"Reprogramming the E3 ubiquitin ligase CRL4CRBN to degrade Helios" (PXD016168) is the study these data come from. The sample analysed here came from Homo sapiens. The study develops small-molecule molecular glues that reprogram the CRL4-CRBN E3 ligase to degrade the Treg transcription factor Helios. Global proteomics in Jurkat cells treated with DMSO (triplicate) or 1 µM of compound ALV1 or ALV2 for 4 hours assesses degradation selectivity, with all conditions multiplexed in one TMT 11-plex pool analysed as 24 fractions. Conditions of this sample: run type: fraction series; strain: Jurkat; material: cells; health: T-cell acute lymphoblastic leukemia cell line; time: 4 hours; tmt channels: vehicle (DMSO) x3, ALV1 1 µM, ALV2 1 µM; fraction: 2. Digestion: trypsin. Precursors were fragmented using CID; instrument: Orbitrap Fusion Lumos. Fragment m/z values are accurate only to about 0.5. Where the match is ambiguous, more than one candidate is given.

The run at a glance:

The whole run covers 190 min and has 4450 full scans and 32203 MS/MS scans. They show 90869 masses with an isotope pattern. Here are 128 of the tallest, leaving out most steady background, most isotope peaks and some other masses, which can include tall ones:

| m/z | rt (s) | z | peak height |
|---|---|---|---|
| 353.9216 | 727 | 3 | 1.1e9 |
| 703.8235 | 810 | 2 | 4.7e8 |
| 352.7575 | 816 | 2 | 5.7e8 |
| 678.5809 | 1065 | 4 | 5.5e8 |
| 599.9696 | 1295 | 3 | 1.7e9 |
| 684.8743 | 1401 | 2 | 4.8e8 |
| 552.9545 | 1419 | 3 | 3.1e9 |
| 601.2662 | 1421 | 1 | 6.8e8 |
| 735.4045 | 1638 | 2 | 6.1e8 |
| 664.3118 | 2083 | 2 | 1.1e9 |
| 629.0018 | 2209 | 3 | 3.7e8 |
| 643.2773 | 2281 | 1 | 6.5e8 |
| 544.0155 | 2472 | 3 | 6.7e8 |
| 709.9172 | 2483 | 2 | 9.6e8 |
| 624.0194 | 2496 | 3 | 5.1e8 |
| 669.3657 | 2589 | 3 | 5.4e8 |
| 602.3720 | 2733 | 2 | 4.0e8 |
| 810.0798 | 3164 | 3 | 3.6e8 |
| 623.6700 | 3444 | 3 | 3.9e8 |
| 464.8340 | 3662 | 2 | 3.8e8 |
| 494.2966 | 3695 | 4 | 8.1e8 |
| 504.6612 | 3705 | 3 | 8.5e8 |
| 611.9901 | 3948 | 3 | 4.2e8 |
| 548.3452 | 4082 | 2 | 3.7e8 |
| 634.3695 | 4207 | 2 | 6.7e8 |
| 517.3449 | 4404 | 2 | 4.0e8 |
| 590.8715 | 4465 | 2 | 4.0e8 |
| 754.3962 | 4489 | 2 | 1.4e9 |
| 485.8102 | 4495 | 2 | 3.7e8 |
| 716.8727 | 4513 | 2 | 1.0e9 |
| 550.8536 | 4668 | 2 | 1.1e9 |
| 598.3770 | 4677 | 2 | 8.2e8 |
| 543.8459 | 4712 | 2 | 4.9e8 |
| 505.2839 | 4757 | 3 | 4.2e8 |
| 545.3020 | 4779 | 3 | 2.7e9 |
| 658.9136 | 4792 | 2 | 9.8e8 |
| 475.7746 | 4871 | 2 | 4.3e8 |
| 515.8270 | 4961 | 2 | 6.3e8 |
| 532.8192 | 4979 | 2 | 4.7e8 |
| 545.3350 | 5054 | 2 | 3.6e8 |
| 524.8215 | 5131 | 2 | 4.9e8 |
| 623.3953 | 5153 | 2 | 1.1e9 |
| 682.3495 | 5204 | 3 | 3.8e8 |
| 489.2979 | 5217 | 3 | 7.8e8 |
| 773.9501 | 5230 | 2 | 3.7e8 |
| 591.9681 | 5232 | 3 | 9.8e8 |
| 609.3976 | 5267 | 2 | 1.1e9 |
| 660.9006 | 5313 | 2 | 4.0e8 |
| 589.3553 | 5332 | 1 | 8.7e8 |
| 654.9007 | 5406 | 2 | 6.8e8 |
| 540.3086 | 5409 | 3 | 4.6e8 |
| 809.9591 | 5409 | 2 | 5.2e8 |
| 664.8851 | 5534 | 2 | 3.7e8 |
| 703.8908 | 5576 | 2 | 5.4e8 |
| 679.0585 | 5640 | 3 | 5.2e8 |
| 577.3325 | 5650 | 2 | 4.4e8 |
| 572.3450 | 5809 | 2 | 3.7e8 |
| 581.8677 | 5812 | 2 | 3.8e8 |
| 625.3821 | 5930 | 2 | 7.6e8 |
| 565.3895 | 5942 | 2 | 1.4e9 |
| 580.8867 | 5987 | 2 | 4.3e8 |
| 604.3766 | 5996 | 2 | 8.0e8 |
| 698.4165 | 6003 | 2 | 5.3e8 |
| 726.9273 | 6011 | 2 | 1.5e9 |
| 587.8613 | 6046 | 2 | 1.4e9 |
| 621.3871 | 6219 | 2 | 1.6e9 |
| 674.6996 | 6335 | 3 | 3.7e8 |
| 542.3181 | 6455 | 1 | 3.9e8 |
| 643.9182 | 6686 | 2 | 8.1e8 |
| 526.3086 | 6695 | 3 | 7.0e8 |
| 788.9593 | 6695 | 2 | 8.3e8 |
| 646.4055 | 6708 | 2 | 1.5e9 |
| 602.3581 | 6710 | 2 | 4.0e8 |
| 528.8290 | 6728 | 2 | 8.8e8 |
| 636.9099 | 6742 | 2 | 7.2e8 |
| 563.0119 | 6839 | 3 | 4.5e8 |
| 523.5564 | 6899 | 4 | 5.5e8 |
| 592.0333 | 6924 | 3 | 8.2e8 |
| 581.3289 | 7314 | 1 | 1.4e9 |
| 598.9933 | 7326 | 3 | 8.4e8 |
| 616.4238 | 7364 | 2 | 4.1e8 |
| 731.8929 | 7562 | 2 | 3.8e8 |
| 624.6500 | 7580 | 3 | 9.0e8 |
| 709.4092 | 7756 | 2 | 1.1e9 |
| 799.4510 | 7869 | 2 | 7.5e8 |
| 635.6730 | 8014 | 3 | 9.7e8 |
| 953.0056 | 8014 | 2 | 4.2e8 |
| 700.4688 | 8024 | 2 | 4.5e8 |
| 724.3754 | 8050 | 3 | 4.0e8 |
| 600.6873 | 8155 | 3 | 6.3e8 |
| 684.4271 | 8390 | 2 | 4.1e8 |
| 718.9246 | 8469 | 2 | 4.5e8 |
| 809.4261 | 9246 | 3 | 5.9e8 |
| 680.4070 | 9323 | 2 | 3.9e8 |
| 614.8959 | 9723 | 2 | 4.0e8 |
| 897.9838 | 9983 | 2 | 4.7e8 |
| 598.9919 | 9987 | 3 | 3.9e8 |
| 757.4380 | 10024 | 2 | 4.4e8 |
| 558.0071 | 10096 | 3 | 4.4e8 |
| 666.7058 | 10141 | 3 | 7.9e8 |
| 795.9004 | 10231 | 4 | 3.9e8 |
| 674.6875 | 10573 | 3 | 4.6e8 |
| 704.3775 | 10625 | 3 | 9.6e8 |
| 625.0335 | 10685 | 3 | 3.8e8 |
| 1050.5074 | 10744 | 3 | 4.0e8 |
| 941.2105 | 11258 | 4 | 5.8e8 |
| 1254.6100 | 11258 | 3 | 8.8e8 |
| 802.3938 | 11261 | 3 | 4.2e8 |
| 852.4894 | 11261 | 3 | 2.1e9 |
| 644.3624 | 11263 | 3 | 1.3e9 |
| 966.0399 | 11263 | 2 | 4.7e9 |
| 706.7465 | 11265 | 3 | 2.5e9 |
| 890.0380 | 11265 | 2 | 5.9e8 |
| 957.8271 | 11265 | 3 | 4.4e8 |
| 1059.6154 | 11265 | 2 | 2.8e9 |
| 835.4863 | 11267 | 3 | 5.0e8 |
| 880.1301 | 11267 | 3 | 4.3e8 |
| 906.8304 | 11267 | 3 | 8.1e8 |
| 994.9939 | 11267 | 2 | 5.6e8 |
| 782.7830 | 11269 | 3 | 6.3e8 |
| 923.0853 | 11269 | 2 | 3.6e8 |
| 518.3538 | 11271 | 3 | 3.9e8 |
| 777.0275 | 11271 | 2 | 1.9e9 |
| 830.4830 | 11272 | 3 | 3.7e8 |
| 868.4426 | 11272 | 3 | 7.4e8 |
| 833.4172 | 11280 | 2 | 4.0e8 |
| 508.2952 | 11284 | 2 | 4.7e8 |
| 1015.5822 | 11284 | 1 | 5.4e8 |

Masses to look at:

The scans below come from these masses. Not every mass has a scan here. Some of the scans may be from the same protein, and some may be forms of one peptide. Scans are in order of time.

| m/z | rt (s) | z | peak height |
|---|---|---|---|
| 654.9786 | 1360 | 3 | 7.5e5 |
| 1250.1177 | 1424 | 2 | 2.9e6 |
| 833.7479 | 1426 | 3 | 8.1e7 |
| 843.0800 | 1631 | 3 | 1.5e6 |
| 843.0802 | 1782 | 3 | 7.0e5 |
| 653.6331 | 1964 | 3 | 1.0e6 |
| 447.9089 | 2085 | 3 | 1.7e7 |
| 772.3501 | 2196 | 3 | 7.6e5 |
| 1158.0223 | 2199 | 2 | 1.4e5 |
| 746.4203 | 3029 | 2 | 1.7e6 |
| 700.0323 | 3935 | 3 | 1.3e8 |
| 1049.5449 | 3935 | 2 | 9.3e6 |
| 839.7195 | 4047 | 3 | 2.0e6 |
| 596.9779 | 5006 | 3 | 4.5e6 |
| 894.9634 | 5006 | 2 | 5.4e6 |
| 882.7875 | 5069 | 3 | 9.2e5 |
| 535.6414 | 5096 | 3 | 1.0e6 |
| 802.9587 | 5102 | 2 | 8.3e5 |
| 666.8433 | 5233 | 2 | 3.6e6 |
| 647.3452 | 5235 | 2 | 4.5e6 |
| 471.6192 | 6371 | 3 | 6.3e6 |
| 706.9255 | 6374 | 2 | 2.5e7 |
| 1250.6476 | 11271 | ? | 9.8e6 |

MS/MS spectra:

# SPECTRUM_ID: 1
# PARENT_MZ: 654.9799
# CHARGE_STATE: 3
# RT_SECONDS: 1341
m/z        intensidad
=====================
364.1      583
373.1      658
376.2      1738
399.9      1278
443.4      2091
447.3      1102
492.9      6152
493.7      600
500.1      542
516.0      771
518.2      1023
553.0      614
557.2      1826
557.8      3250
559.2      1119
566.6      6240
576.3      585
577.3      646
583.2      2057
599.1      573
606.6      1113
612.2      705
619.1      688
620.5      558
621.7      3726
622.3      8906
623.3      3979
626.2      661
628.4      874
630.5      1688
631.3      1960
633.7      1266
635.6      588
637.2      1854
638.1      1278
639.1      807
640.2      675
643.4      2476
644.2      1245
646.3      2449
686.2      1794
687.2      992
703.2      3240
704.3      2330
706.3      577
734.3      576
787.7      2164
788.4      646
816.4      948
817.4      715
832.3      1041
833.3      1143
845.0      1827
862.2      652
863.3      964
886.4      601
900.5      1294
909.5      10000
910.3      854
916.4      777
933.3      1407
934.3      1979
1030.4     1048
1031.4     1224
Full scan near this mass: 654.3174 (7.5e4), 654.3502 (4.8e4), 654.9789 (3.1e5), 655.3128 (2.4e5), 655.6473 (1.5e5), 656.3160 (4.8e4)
Peak assignments:
mz,ion
518.2,y4
646.3,y5 +Q
703.2,y6 +G
832.3,y7 +E
933.3,y8 +T
559.2,b4
816.4,b7 +VSA
1030.4,b9 +S[Formyl]V
516.0,b9^2
566.6,b10^2 +T
787.7,b14^2
500.1,y4-18
686.2,y6-17
916.4,y8-17
621.7,b11-18^2
788.4,a7
687.2,y6-17+i
Match: [TMT6plex]-GQGSVSAS[Formyl]VTEGQQNEQ (unlikely, 30%); or other (likely, 70%)

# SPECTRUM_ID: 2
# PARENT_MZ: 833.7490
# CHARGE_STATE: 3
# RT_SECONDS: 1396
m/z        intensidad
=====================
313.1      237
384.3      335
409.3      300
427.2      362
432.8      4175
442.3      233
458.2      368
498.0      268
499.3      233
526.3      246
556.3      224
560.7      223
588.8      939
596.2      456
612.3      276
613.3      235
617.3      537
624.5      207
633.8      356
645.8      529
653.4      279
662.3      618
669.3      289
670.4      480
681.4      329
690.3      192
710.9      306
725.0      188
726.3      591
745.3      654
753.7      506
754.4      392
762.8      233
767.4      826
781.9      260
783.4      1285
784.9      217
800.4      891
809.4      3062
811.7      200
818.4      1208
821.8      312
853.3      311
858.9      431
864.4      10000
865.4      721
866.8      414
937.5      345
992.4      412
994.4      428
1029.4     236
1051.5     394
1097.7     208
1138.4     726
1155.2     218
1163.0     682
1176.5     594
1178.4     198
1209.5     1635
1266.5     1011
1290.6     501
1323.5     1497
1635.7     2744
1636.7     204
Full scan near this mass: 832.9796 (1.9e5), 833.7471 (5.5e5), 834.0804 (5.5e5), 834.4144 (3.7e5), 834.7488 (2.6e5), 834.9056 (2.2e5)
Peak assignments:
mz,ion
442.3,y4
499.3,y5 +G
556.3,y6 +G
670.4,y8 +GG
767.4,y9 +P
864.4,y10 +P
432.8,y10^2
1176.5,y13 +PSQ
588.8,y13^2
617.3,y14^2 +G
1290.6,y15 +G
645.8,y15^2
681.4,y16^2 +A
781.9,y19^2 +GGS
858.9,y21^2 +PG
458.2,b4
612.3,b6 +PG
669.3,b7 +G
726.3,b8 +G
783.4,b9 +G
937.5,b11 +PG
994.4,b12 +G
1051.5,b13 +G
1138.4,b14 +S
1209.5,b15 +A
1266.5,b16 +G
633.8,b16^2
1323.5,b17 +G
662.3,b17^2
710.9,b18^2 +P
754.4,b19^2 +S
1635.7,b20 +Q
818.4,b20^2
866.8,b21^2 +P
1029.4,b26^2
1163.0,b29^2 +PGI
809.4,b20-18^2
865.4,y10+i
1636.7,b20+i
Match: [TMT6plex]-GGGGPGGGGPGGGSAGGPSQPPGGGGPGIR (confident, 99%)

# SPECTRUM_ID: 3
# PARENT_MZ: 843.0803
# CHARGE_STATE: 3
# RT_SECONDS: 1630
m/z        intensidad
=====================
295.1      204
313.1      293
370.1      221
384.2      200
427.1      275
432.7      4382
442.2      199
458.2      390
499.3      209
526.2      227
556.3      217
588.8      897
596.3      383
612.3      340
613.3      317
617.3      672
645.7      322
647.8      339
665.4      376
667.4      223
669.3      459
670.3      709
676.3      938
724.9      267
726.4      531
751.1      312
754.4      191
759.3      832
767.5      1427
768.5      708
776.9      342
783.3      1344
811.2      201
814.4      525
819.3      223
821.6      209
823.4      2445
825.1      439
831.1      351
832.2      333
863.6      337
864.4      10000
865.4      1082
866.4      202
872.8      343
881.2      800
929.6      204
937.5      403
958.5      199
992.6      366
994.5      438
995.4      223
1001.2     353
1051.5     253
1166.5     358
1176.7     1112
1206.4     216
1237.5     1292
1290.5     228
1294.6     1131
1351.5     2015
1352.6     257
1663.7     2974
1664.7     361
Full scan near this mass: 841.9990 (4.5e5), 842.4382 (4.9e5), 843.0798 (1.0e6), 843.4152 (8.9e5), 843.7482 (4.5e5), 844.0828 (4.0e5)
Compared with scan 2, this peptide measures about 27.99 Da heavier. Shared peaks include scan 2's y6, y8, y10, y10^2, y13, y13^2, y14^2 and y15. Shifted by that mass, divided by the ion's charge: that scan's b14 to 1166.5, b15 to 1237.5, b16 to 1294.6, b16^2 to 647.8, b17 to 1351.5.
Peak assignments:
mz,ion
442.2,y4
499.3,y5 +G
556.3,y6 +G
670.3,y8 +GG
864.4,y10 +PP
432.7,y10^2
992.6,y11 +Q
1176.7,y13 +PS
588.8,y13^2
617.3,y14^2 +G
1290.5,y15 +G
872.8,y21^2
458.2,b4
612.3,b6 +PG
669.3,b7 +G
726.4,b8 +G
783.3,b9 +G
937.5,b11 +PG
994.5,b12 +G
1051.5,b13 +G
1166.5,b14 +S[Formyl]
1237.5,b15 +A
1294.6,b16 +G
647.8,b16^2
1351.5,b17 +G
676.3,b17^2
724.9,b18^2 +P
1663.7,b20 +SQ
596.3,y7-17
667.4,b17-18^2
759.3,b19-18^2
823.4,b20-18^2
767.5,y18^2 or y9
865.4,y10+i
995.4,b12+i
1352.6,b17+i
1664.7,b20+i
Match: [TMT6plex]-GGGGPGGGGPGGGS[Formyl]AGGPSQPPGGGGPGIR (probable, 90%)

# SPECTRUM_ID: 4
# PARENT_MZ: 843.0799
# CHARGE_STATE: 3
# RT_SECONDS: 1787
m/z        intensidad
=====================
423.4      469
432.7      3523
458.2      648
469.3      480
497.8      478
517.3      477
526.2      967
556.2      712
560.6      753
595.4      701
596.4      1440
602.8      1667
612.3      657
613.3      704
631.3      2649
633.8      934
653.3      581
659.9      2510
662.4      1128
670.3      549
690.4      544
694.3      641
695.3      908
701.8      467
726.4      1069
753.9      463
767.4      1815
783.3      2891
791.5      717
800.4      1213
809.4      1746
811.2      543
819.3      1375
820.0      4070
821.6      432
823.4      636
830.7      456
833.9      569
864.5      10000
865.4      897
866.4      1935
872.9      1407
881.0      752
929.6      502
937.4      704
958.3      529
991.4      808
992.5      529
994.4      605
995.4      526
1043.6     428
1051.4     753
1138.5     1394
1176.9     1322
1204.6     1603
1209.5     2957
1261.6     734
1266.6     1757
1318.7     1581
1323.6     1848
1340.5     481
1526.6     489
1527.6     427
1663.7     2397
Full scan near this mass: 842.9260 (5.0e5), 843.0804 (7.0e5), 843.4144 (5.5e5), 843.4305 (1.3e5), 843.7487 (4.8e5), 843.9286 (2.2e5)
Same precursor as scan 3, but 3 min later. A modification may sit on another residue here, which would move the fragments between the two sites. The peaks in common include that scan's b12, b13, b20, y6, y8, y10, y10^2 and y21^2.
Peak assignments:
mz,ion
556.2,y6
613.3,y7 +G
670.3,y8 +G
767.4,y9 +P
864.5,y10 +P
432.7,y10^2
1204.6,y13 +PS[Formyl]Q
602.8,y13^2
1261.6,y14 +G
631.3,y14^2
1318.7,y15 +G
659.9,y15^2
695.3,y16^2 +A
872.9,y21^2
458.2,b4
612.3,b6 +PG
726.4,b8 +GG
783.3,b9 +G
937.4,b11 +PG
994.4,b12 +G
1051.4,b13 +G
526.2,b13^2
1138.5,b14 +S
1209.5,b15 +A
1266.6,b16 +G
633.8,b16^2
1323.6,b17 +G
662.4,b17^2
1663.7,b20 +PS[Formyl]Q
881.0,b21^2 +P
929.6,b22^2 +P
1043.6,b26^2
1176.9,b29^2 +PGI
701.8,b18-18^2
823.4,b20-18^2
596.4,b15-18^2 or y7-17
865.4,y10+i
Match: [TMT6plex]-GGGGPGGGGPGGGSAGGPS[Formyl]QPPGGGGPGIR (probable, 85%); or other (unlikely, 15%)

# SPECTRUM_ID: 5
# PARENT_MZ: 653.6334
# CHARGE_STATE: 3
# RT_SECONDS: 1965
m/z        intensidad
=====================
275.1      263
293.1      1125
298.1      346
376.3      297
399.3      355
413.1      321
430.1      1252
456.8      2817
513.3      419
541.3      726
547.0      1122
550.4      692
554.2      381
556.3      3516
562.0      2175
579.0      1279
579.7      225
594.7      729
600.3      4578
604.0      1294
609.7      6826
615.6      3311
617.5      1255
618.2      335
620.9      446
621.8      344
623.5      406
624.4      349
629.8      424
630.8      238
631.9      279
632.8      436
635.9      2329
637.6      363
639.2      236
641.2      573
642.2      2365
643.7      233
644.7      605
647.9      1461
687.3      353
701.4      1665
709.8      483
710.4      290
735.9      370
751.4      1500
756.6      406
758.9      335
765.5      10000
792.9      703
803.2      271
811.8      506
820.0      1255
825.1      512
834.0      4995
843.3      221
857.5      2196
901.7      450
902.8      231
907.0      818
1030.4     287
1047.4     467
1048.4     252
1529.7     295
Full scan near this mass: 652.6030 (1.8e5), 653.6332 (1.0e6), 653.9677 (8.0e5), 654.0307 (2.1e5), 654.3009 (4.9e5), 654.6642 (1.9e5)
Peak assignments:
mz,ion
293.1,y2 +C[Carbamidomethyl]N
430.1,y3 +H
803.2,y6 +NMQ
1047.4,y8 +LM
399.3,b5^2
456.8,b6^2 +D
513.3,b7^2 +L
579.0,b8^2 +M
635.9,b9^2 +N
701.4,b10^2 +M
1529.7,b11 +Q
765.5,b11^2
834.0,b12^2 +H
556.3,b12^3
609.7,b13^3 +C[Carbamidomethyl]
275.1,y2-18
413.1,y3-17
1030.4,y8-17
554.2,b3-17
604.0,b13-18^3 or b13-17^3
647.9,precursor-18^3
1048.4,y8+i
Match: [TMT6plex]-NARPEDLMNMQHC[Carbamidomethyl]N (confident, 99%)

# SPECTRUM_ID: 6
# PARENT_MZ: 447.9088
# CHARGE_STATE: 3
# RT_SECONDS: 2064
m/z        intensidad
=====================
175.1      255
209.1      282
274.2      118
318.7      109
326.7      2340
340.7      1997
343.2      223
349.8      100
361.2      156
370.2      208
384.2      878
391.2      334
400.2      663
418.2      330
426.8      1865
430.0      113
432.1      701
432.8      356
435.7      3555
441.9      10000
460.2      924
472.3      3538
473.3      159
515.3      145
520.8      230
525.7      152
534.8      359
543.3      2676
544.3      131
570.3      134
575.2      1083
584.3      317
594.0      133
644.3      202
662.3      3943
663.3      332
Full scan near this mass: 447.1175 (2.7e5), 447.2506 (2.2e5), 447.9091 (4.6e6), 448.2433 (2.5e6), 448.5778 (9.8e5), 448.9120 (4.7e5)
Peak assignments:
mz,ion
175.1,y1 +R
460.2,y3 +WV
575.2,y4 +D
662.3,y5 +S
400.2,y6^2 +H
435.7,y7^2 +A
343.2,b1 +[TMT6plex]-L
472.3,b2 +E
543.3,b3 +A
340.7,b4^2 +H
384.2,b5^2 +S
534.8,b7^2 +DW
584.3,b8^2 +V
644.3,y5-18
391.2,y6-18^2
426.8,y7-18^2
432.8,b6-18^2
473.3,b2+i
544.3,b3+i
663.3,y5+i
Match: [TMT6plex]-LEAHSDWVR (confident, 99%)

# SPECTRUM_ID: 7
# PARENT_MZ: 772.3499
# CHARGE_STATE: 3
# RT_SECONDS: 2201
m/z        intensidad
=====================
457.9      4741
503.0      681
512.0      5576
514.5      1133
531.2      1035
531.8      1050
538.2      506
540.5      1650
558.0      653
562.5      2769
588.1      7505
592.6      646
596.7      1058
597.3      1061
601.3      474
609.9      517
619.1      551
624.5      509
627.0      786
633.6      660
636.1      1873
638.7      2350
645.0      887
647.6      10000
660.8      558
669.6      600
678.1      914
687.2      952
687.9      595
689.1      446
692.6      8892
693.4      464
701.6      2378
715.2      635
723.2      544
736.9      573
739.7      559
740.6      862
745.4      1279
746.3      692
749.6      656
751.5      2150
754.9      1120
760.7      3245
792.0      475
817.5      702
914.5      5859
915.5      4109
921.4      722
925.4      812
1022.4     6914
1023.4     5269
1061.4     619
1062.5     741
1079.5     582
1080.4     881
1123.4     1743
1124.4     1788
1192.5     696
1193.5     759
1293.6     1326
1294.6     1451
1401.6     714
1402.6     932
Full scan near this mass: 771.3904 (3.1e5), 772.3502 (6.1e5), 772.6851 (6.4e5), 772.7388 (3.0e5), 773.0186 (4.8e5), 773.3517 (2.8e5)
Peak assignments:
mz,ion
538.2,y4
723.2,y6 +GQ
925.4,y8 +SD
1022.4,y9 +P
512.0,y9^2
1123.4,y10 +T
562.5,y10^2
619.1,y11^2 +L
669.6,y12^2 +T
921.4,b6
1079.5,b8 +GT
540.5,b8^2
1192.5,b9 +L
596.7,b9^2
1293.6,b10 +T
647.6,b10^2
1061.4,b8-18
588.1,b9-18^2
1023.4,y9+i
Match: [TMT6plex]-SSEC[Carbamidomethyl]LDGTLTPSDGQSM[Oxidation]ER (confident, 99%)

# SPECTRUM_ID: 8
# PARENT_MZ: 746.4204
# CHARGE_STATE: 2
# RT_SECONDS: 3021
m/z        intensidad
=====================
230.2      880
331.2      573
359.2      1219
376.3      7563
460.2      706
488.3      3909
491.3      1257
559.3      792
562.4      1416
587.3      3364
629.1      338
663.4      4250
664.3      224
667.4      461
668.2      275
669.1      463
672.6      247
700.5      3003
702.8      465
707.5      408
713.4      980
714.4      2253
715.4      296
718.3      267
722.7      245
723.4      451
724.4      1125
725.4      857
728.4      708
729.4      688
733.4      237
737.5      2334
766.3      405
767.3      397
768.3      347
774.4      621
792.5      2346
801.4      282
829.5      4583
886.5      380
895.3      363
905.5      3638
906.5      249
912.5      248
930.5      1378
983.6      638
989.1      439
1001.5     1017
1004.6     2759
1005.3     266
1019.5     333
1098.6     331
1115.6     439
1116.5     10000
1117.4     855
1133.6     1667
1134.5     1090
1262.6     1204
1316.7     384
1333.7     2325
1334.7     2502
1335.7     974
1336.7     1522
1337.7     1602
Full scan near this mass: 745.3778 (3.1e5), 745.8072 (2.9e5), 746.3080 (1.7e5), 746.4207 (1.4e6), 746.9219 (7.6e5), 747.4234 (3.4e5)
Peak assignments:
mz,ion
376.3,y1 +K[TMT6plex]
491.3,y2 +D
562.4,y3 +A
663.4,y4 +T
792.5,y5 +E
905.5,y6 +L
1004.6,y7 +V
1133.6,y8 +E
359.2,b1 +[TMT6plex]-E
488.3,b2 +E
587.3,b3 +V
700.5,b4 +L
829.5,b5 +E
930.5,b6 +T
1001.5,b7 +A
1116.5,b8 +D
774.4,y5-18
1115.6,y8-18
912.5,b6-18
983.6,b7-18
1098.6,b8-18
331.2,a1
460.2,a2
559.3,a3
801.4,a5
737.5,precursor-18^2
664.3,y4+i
906.5,y6+i
1117.4,b8+i
1134.5,y8+i
Match: [TMT6plex]-EEVLETADK[TMT6plex] (confident, 99%)

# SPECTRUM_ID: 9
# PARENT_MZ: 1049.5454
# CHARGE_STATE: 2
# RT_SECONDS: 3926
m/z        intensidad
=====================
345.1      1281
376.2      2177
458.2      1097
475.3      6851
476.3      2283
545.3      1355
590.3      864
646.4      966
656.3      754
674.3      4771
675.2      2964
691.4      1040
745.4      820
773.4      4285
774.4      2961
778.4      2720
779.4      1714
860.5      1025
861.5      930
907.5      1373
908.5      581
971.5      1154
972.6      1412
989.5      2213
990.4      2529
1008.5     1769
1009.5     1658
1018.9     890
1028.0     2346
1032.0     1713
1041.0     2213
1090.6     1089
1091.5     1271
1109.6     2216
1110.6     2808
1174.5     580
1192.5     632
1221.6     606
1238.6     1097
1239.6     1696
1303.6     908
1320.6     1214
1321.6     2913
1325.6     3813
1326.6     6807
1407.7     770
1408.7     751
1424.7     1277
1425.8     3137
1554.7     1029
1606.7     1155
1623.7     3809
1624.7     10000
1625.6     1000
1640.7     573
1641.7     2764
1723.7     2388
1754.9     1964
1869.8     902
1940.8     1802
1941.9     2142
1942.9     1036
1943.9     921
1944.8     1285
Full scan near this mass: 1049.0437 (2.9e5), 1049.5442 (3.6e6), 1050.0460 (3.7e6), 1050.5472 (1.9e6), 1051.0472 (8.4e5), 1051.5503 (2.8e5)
Peak assignments:
mz,ion
376.2,y1 +K[TMT6plex]
475.3,y2 +V
590.3,y3 +D
691.4,y4 +T
778.4,y5 +S
907.5,y6 +E
1008.5,y7 +T
1109.6,y8 +T
1238.6,y9 +E
1325.6,y10 +S
1424.7,y11 +V
1640.7,y13 +SE
345.1,b1 +[TMT6plex]-D
458.2,b2 +L
545.3,b3 +S
674.3,b4 +E
773.4,b5 +V
860.5,b6 +S
989.5,b7 +E
1090.6,b8 +T
1320.6,b10 +TE
1623.7,b13 +STD
990.4,y7-18
1091.5,y8-18
1221.6,y9-17
656.3,b4-18
971.5,b7-18
1174.5,b9-17
646.4,a4
745.4,a5
476.3,y2+i
779.4,y5+i
908.5,y6+i
Match: [TMT6plex]-DLSEVSETTESTDVK[TMT6plex] (confident, 99%)

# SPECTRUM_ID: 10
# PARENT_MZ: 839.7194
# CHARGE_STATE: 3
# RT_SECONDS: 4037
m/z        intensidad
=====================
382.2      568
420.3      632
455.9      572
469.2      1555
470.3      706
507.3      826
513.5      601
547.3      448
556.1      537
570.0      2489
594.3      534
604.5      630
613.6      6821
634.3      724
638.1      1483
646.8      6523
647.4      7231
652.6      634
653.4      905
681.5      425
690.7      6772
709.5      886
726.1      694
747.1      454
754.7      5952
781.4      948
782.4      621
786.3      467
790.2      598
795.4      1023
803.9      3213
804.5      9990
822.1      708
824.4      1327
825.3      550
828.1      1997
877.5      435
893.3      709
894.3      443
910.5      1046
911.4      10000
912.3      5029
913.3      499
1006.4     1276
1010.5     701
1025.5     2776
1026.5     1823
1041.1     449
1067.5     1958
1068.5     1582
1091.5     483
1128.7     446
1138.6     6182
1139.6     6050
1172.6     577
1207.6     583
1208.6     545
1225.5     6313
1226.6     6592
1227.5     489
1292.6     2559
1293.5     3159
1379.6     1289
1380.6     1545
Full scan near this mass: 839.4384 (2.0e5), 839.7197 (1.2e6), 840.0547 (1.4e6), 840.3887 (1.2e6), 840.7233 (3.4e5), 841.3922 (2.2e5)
Peak assignments:
mz,ion
420.3,y4
507.3,y5 +S
594.3,y6 +S
709.5,y7 +D
824.4,y8 +D
911.4,y9 +S
1010.5,y10 +V
1067.5,y11 +G
1292.6,y13 +PQ
646.8,y13^2
1379.6,y14 +S
690.7,y14^2
747.1,y15^2 +I
804.5,y16^2 +D
547.3,b3 +[TMT6plex]-DTT
634.3,b4 +S
781.4,b5 +F
910.5,b6 +E
1025.5,b7 +D
1138.6,b8 +I
570.0,b8^2
1225.5,b9 +S
754.7,b12^2 +PQG
803.9,b13^2 +V
1006.4,b17^2
1128.7,b20^2 +STG
893.3,y9-18
681.5,y14-18^2
1207.6,b9-18
782.4,b5+i
825.3,y8+i
912.3,y9+i
1026.5,b7+i
1068.5,y11+i
1208.6,b9-18+i
Match: [TMT6plex]-DTTSFEDISPQGVSDDSSTGSR (confident, 99%)

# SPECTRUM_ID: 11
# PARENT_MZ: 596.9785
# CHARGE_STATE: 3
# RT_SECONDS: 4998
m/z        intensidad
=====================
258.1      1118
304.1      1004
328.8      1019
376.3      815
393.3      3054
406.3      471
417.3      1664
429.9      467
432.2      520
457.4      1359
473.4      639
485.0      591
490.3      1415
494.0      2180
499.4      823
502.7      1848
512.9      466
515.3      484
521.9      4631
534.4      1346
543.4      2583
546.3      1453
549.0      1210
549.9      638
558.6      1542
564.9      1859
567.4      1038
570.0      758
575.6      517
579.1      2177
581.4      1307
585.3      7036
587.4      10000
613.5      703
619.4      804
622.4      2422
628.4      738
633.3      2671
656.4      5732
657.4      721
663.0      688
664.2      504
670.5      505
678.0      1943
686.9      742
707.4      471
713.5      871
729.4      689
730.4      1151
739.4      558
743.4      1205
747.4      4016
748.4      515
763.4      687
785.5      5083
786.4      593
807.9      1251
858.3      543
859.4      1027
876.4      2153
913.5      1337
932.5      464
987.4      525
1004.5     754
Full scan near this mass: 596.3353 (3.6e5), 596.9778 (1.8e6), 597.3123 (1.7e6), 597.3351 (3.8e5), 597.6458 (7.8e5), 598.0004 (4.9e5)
Peak assignments:
mz,ion
304.1,y2 +ER
417.3,y3 +L
546.3,y4 +E
633.3,y5 +S
747.4,y6 +N
876.4,y7 +E
1004.5,y8 +Q
502.7,y8^2
567.4,y9^2 +E
543.4,b3 +[TMT6plex]-IEA
656.4,b4 +L
785.5,b5 +E
393.3,b5^2
913.5,b6 +Q
457.4,b6^2
521.9,b7^2 +E
579.1,b8^2 +N
622.4,b9^2 +S
686.9,b10^2 +E
743.4,b11^2 +L
807.9,b12^2 +E
729.4,y6-18
730.4,y6-17
859.4,y7-17
987.4,y8-17
512.9,b7-18^2
570.0,b8-18^2
613.5,b9-18^2
678.0,b10-18^2
515.3,a3
657.4,b4+i
748.4,y6+i
786.4,b5+i
Match: [TMT6plex]-IEALEQENSELER (confident, 99%)

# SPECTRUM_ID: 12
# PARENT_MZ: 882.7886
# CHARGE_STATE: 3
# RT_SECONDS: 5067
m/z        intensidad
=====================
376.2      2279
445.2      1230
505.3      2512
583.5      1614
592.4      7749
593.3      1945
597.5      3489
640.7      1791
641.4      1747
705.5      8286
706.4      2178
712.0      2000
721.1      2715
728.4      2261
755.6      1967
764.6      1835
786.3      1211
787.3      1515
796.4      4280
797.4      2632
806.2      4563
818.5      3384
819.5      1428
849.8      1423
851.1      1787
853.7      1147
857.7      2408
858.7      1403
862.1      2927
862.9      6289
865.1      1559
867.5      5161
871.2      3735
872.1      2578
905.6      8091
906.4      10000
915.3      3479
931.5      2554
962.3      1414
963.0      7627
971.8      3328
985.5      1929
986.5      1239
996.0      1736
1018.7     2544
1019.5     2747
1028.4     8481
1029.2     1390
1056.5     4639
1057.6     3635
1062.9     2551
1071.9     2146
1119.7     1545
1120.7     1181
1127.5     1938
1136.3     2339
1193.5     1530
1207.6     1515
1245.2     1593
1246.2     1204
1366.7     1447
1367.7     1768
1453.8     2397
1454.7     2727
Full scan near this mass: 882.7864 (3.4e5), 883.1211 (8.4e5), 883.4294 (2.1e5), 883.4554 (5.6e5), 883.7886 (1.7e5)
Peak assignments:
mz,ion
376.2,y1 +K[TMT6plex]
505.3,y2 +E
592.4,y3 +S
705.5,y4 +L
818.5,y5 +L
905.6,y6 +S
1018.7,y7 +L
1119.7,y8 +T
1366.7,y10 +C[Carbamidomethyl]S
1453.8,y11 +S
445.2,b3 +[TMT6plex]-AGS
728.4,b6 +PGE
985.5,b8 +EQ
1056.5,b9 +A
1193.5,b10 +H
721.1,b12^2 +SC[Carbamidomethyl]
764.6,b13^2 +S
871.2,b15^2 +TL
915.3,b16^2 +S
971.8,b17^2 +L
1028.4,b18^2 +L
1071.9,b19^2 +S
712.0,b12-18^2
597.5,b10^2 or y14^3
640.7,y15^3 or b11^2
1136.3,b20^2 or y19-18^2
593.3,y3+i
706.4,y4+i
819.5,y5+i
986.5,b8+i
1057.6,b9+i
1120.7,y8+i
1454.7,y11+i
Match: [TMT6plex]-AGSPGEEQAHSC[Carbamidomethyl]STLSLLSEK[TMT6plex] (confident, 99%)

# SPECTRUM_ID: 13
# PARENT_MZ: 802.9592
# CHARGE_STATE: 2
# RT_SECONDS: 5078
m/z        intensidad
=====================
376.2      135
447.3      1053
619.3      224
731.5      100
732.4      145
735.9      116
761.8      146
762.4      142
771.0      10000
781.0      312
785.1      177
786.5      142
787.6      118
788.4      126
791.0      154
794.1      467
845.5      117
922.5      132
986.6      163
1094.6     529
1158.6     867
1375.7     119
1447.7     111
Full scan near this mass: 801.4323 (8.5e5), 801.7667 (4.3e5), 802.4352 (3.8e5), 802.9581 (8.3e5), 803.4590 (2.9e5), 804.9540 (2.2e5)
Peak assignments:
mz,ion
376.2,y1 +K[TMT6plex]
447.3,y2 +A
619.3,y4 +GD
986.6,b7
1158.6,b9 +GD
794.1,precursor-18^2
Match: [TMT6plex]-PNTAM[Oxidation]LLGDAK[TMT6plex] (confident, 99%)

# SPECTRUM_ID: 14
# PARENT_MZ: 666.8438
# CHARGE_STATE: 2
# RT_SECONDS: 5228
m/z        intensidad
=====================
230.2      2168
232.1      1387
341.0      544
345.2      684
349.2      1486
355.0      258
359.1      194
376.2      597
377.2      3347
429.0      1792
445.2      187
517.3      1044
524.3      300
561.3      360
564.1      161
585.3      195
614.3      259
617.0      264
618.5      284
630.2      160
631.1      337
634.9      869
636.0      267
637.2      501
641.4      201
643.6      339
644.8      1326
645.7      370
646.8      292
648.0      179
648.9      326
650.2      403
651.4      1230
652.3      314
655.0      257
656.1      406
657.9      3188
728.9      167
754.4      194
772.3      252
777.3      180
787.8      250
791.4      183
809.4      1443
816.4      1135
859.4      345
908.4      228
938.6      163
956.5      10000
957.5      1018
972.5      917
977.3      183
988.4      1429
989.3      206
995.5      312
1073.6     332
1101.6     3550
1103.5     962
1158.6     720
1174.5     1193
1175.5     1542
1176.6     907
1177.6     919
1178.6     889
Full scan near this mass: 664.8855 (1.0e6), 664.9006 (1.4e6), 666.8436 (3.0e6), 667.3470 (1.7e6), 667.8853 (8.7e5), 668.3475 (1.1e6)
Peak assignments:
mz,ion
232.1,y2 +GR
524.3,y4 +YE
772.3,y6 +TF
859.4,y7 +S
956.5,y8 +P
377.2,b1 +[TMT6plex]-F
561.3,b3 +PS
809.4,b5 +TF
972.5,b6 +Y
1101.6,b7 +E
1158.6,b8 +G
754.4,y6-18
349.2,a1
1073.6,a7
657.9,precursor-18^2
957.5,y8+i
Match: [TMT6plex]-FPSTFYEGR (confident, 99%)

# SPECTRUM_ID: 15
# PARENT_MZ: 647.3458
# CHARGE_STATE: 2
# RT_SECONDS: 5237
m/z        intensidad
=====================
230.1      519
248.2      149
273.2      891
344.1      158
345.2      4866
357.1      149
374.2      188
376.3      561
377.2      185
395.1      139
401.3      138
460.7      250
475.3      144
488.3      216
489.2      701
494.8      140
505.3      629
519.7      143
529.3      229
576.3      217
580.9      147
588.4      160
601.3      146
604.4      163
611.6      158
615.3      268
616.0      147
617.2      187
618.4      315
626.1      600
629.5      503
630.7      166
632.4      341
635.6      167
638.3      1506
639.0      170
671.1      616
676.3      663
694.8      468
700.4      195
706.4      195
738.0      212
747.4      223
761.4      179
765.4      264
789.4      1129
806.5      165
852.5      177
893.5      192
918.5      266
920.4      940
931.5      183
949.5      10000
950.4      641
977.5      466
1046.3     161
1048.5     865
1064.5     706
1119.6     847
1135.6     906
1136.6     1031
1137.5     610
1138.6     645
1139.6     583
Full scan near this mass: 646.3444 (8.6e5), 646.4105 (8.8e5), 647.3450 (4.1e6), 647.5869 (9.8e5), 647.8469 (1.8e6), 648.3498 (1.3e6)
Peak assignments:
mz,ion
374.2,y4
505.3,y5 +M
618.4,y6 +L
765.4,y7 +F
949.5,y9 +PS
345.2,b1 +[TMT6plex]-D
529.3,b3 +PS
676.3,b4 +F
789.4,b5 +L
920.4,b6 +M
977.5,b7 +G
1048.5,b8 +A
1119.6,b9 +A
747.4,y7-18
638.3,precursor-18^2
950.4,y9+i
Match: [TMT6plex]-DPSFLMGAAR (confident, 99%)

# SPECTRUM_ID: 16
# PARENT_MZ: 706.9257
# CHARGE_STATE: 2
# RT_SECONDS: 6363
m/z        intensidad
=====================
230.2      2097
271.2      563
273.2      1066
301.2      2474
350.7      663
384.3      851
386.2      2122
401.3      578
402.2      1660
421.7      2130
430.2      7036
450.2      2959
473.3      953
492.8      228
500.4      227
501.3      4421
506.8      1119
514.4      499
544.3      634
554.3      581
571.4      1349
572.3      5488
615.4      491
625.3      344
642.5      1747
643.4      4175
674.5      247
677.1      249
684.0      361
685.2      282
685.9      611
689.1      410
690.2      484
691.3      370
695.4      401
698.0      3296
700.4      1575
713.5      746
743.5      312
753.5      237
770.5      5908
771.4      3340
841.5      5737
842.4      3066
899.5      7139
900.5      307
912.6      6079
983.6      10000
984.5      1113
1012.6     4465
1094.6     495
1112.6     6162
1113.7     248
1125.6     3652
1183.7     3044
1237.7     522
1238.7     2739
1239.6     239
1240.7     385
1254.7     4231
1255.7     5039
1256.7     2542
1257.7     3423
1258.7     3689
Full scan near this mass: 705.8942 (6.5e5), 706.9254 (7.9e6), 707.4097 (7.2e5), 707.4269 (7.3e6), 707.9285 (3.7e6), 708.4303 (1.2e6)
Peak assignments:
mz,ion
401.3,y3 +LLR
514.4,y4 +I
571.4,y5 +G
642.5,y6 +A
713.5,y7 +A
770.5,y8 +G
386.2,y8^2
841.5,y9 +A
421.7,y9^2
912.6,y10 +A
983.6,y11 +A
1112.6,y12 +E
301.2,b1 +[TMT6plex]-A
430.2,b2 +E
501.3,b3 +A
572.3,b4 +A
643.4,b5 +A
700.4,b6 +G
899.5,b9 +AAG
1012.6,b10 +I
1125.6,b11 +L
1238.7,b12 +L
271.2,y2-17
384.3,y3-17
695.4,y7-18
1094.6,y12-18
625.3,b5-18
273.2,a1
402.2,a2
473.3,a3
544.3,a4
615.4,a5
743.5,a7
698.0,precursor-18^2
900.5,b9+i
984.5,y11+i
1113.7,y12+i
1239.6,b12+i
Match: [TMT6plex]-AEAAAGAAGILLR (confident, 99%)

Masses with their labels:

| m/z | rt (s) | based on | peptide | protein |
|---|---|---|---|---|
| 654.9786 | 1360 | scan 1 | [TMT6plex]-GQGSVSAS[Formyl]VTEGQQNEQ (only a guess) | SEC13, if the peptide is right |
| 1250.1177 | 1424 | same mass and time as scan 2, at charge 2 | [TMT6plex]-GGGGPGGGGPGGGSAGGPSQPPGGGGPGIR | KHSRP |
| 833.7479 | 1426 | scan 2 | [TMT6plex]-GGGGPGGGGPGGGSAGGPSQPPGGGGPGIR | KHSRP |
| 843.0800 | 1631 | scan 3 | [TMT6plex]-GGGGPGGGGPGGGS[Formyl]AGGPSQPPGGGGPGIR | KHSRP |
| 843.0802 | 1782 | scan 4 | [TMT6plex]-GGGGPGGGGPGGGSAGGPS[Formyl]QPPGGGGPGIR | KHSRP |
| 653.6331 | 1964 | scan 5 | [TMT6plex]-NARPEDLMNMQHC[Carbamidomethyl]N | NAA10 |
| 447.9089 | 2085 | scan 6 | [TMT6plex]-LEAHSDWVR | SEC13 |
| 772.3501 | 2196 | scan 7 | [TMT6plex]-SSEC[Carbamidomethyl]LDGTLTPSDGQSM[Oxidation]ER | MON1A |
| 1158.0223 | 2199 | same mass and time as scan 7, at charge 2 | [TMT6plex]-SSEC[Carbamidomethyl]LDGTLTPSDGQSM[Oxidation]ER | MON1A |
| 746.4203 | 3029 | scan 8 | [TMT6plex]-EEVLETADK[TMT6plex] | CEP135 |
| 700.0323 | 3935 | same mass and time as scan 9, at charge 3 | [TMT6plex]-DLSEVSETTESTDVK[TMT6plex] | NAA10 |
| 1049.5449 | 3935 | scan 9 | [TMT6plex]-DLSEVSETTESTDVK[TMT6plex] | NAA10 |
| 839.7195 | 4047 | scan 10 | [TMT6plex]-DTTSFEDISPQGVSDDSSTGSR | CCDC88A |
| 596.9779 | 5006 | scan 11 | [TMT6plex]-IEALEQENSELER | CCDC88A |
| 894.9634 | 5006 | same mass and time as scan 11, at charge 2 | [TMT6plex]-IEALEQENSELER | CCDC88A |
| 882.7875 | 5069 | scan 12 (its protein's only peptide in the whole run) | [TMT6plex]-AGSPGEEQAHSC[Carbamidomethyl]STLSLLSEK[TMT6plex] | RTEL1 (rests on one peptide) |
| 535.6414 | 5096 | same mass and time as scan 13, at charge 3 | [TMT6plex]-PNTAM[Oxidation]LLGDAK[TMT6plex] | NNT |
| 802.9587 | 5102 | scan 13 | [TMT6plex]-PNTAM[Oxidation]LLGDAK[TMT6plex] | NNT |
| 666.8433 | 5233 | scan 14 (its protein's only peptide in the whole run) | [TMT6plex]-FPSTFYEGR | DOCK9 (rests on one peptide) |
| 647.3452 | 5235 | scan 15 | [TMT6plex]-DPSFLMGAAR | MON1A |
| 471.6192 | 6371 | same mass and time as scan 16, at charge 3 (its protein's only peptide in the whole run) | [TMT6plex]-AEAAAGAAGILLR | PSMC3IP (rests on one peptide) |
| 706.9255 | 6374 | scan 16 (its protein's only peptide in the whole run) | [TMT6plex]-AEAAAGAAGILLR | PSMC3IP (rests on one peptide) |
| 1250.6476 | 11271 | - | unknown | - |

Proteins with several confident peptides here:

- Scans 5 and 9: 2 peptides of N-alpha-acetyltransferase 10 (NAA10, P41227). These scans cover residues 5-18 and 211-225 of its 235 residues.
- Scans 7 and 15: 2 peptides of Vacuolar fusion protein MON1 homolog A (MON1A, Q86VX9). These scans cover residues 107-125 and 382-391 of its 652 residues.
- Scans 10 and 11: 2 peptides of Girdin (CCDC88A, Q3V6T2). These scans cover residues 658-670 and 1558-1579 of its 1871 residues.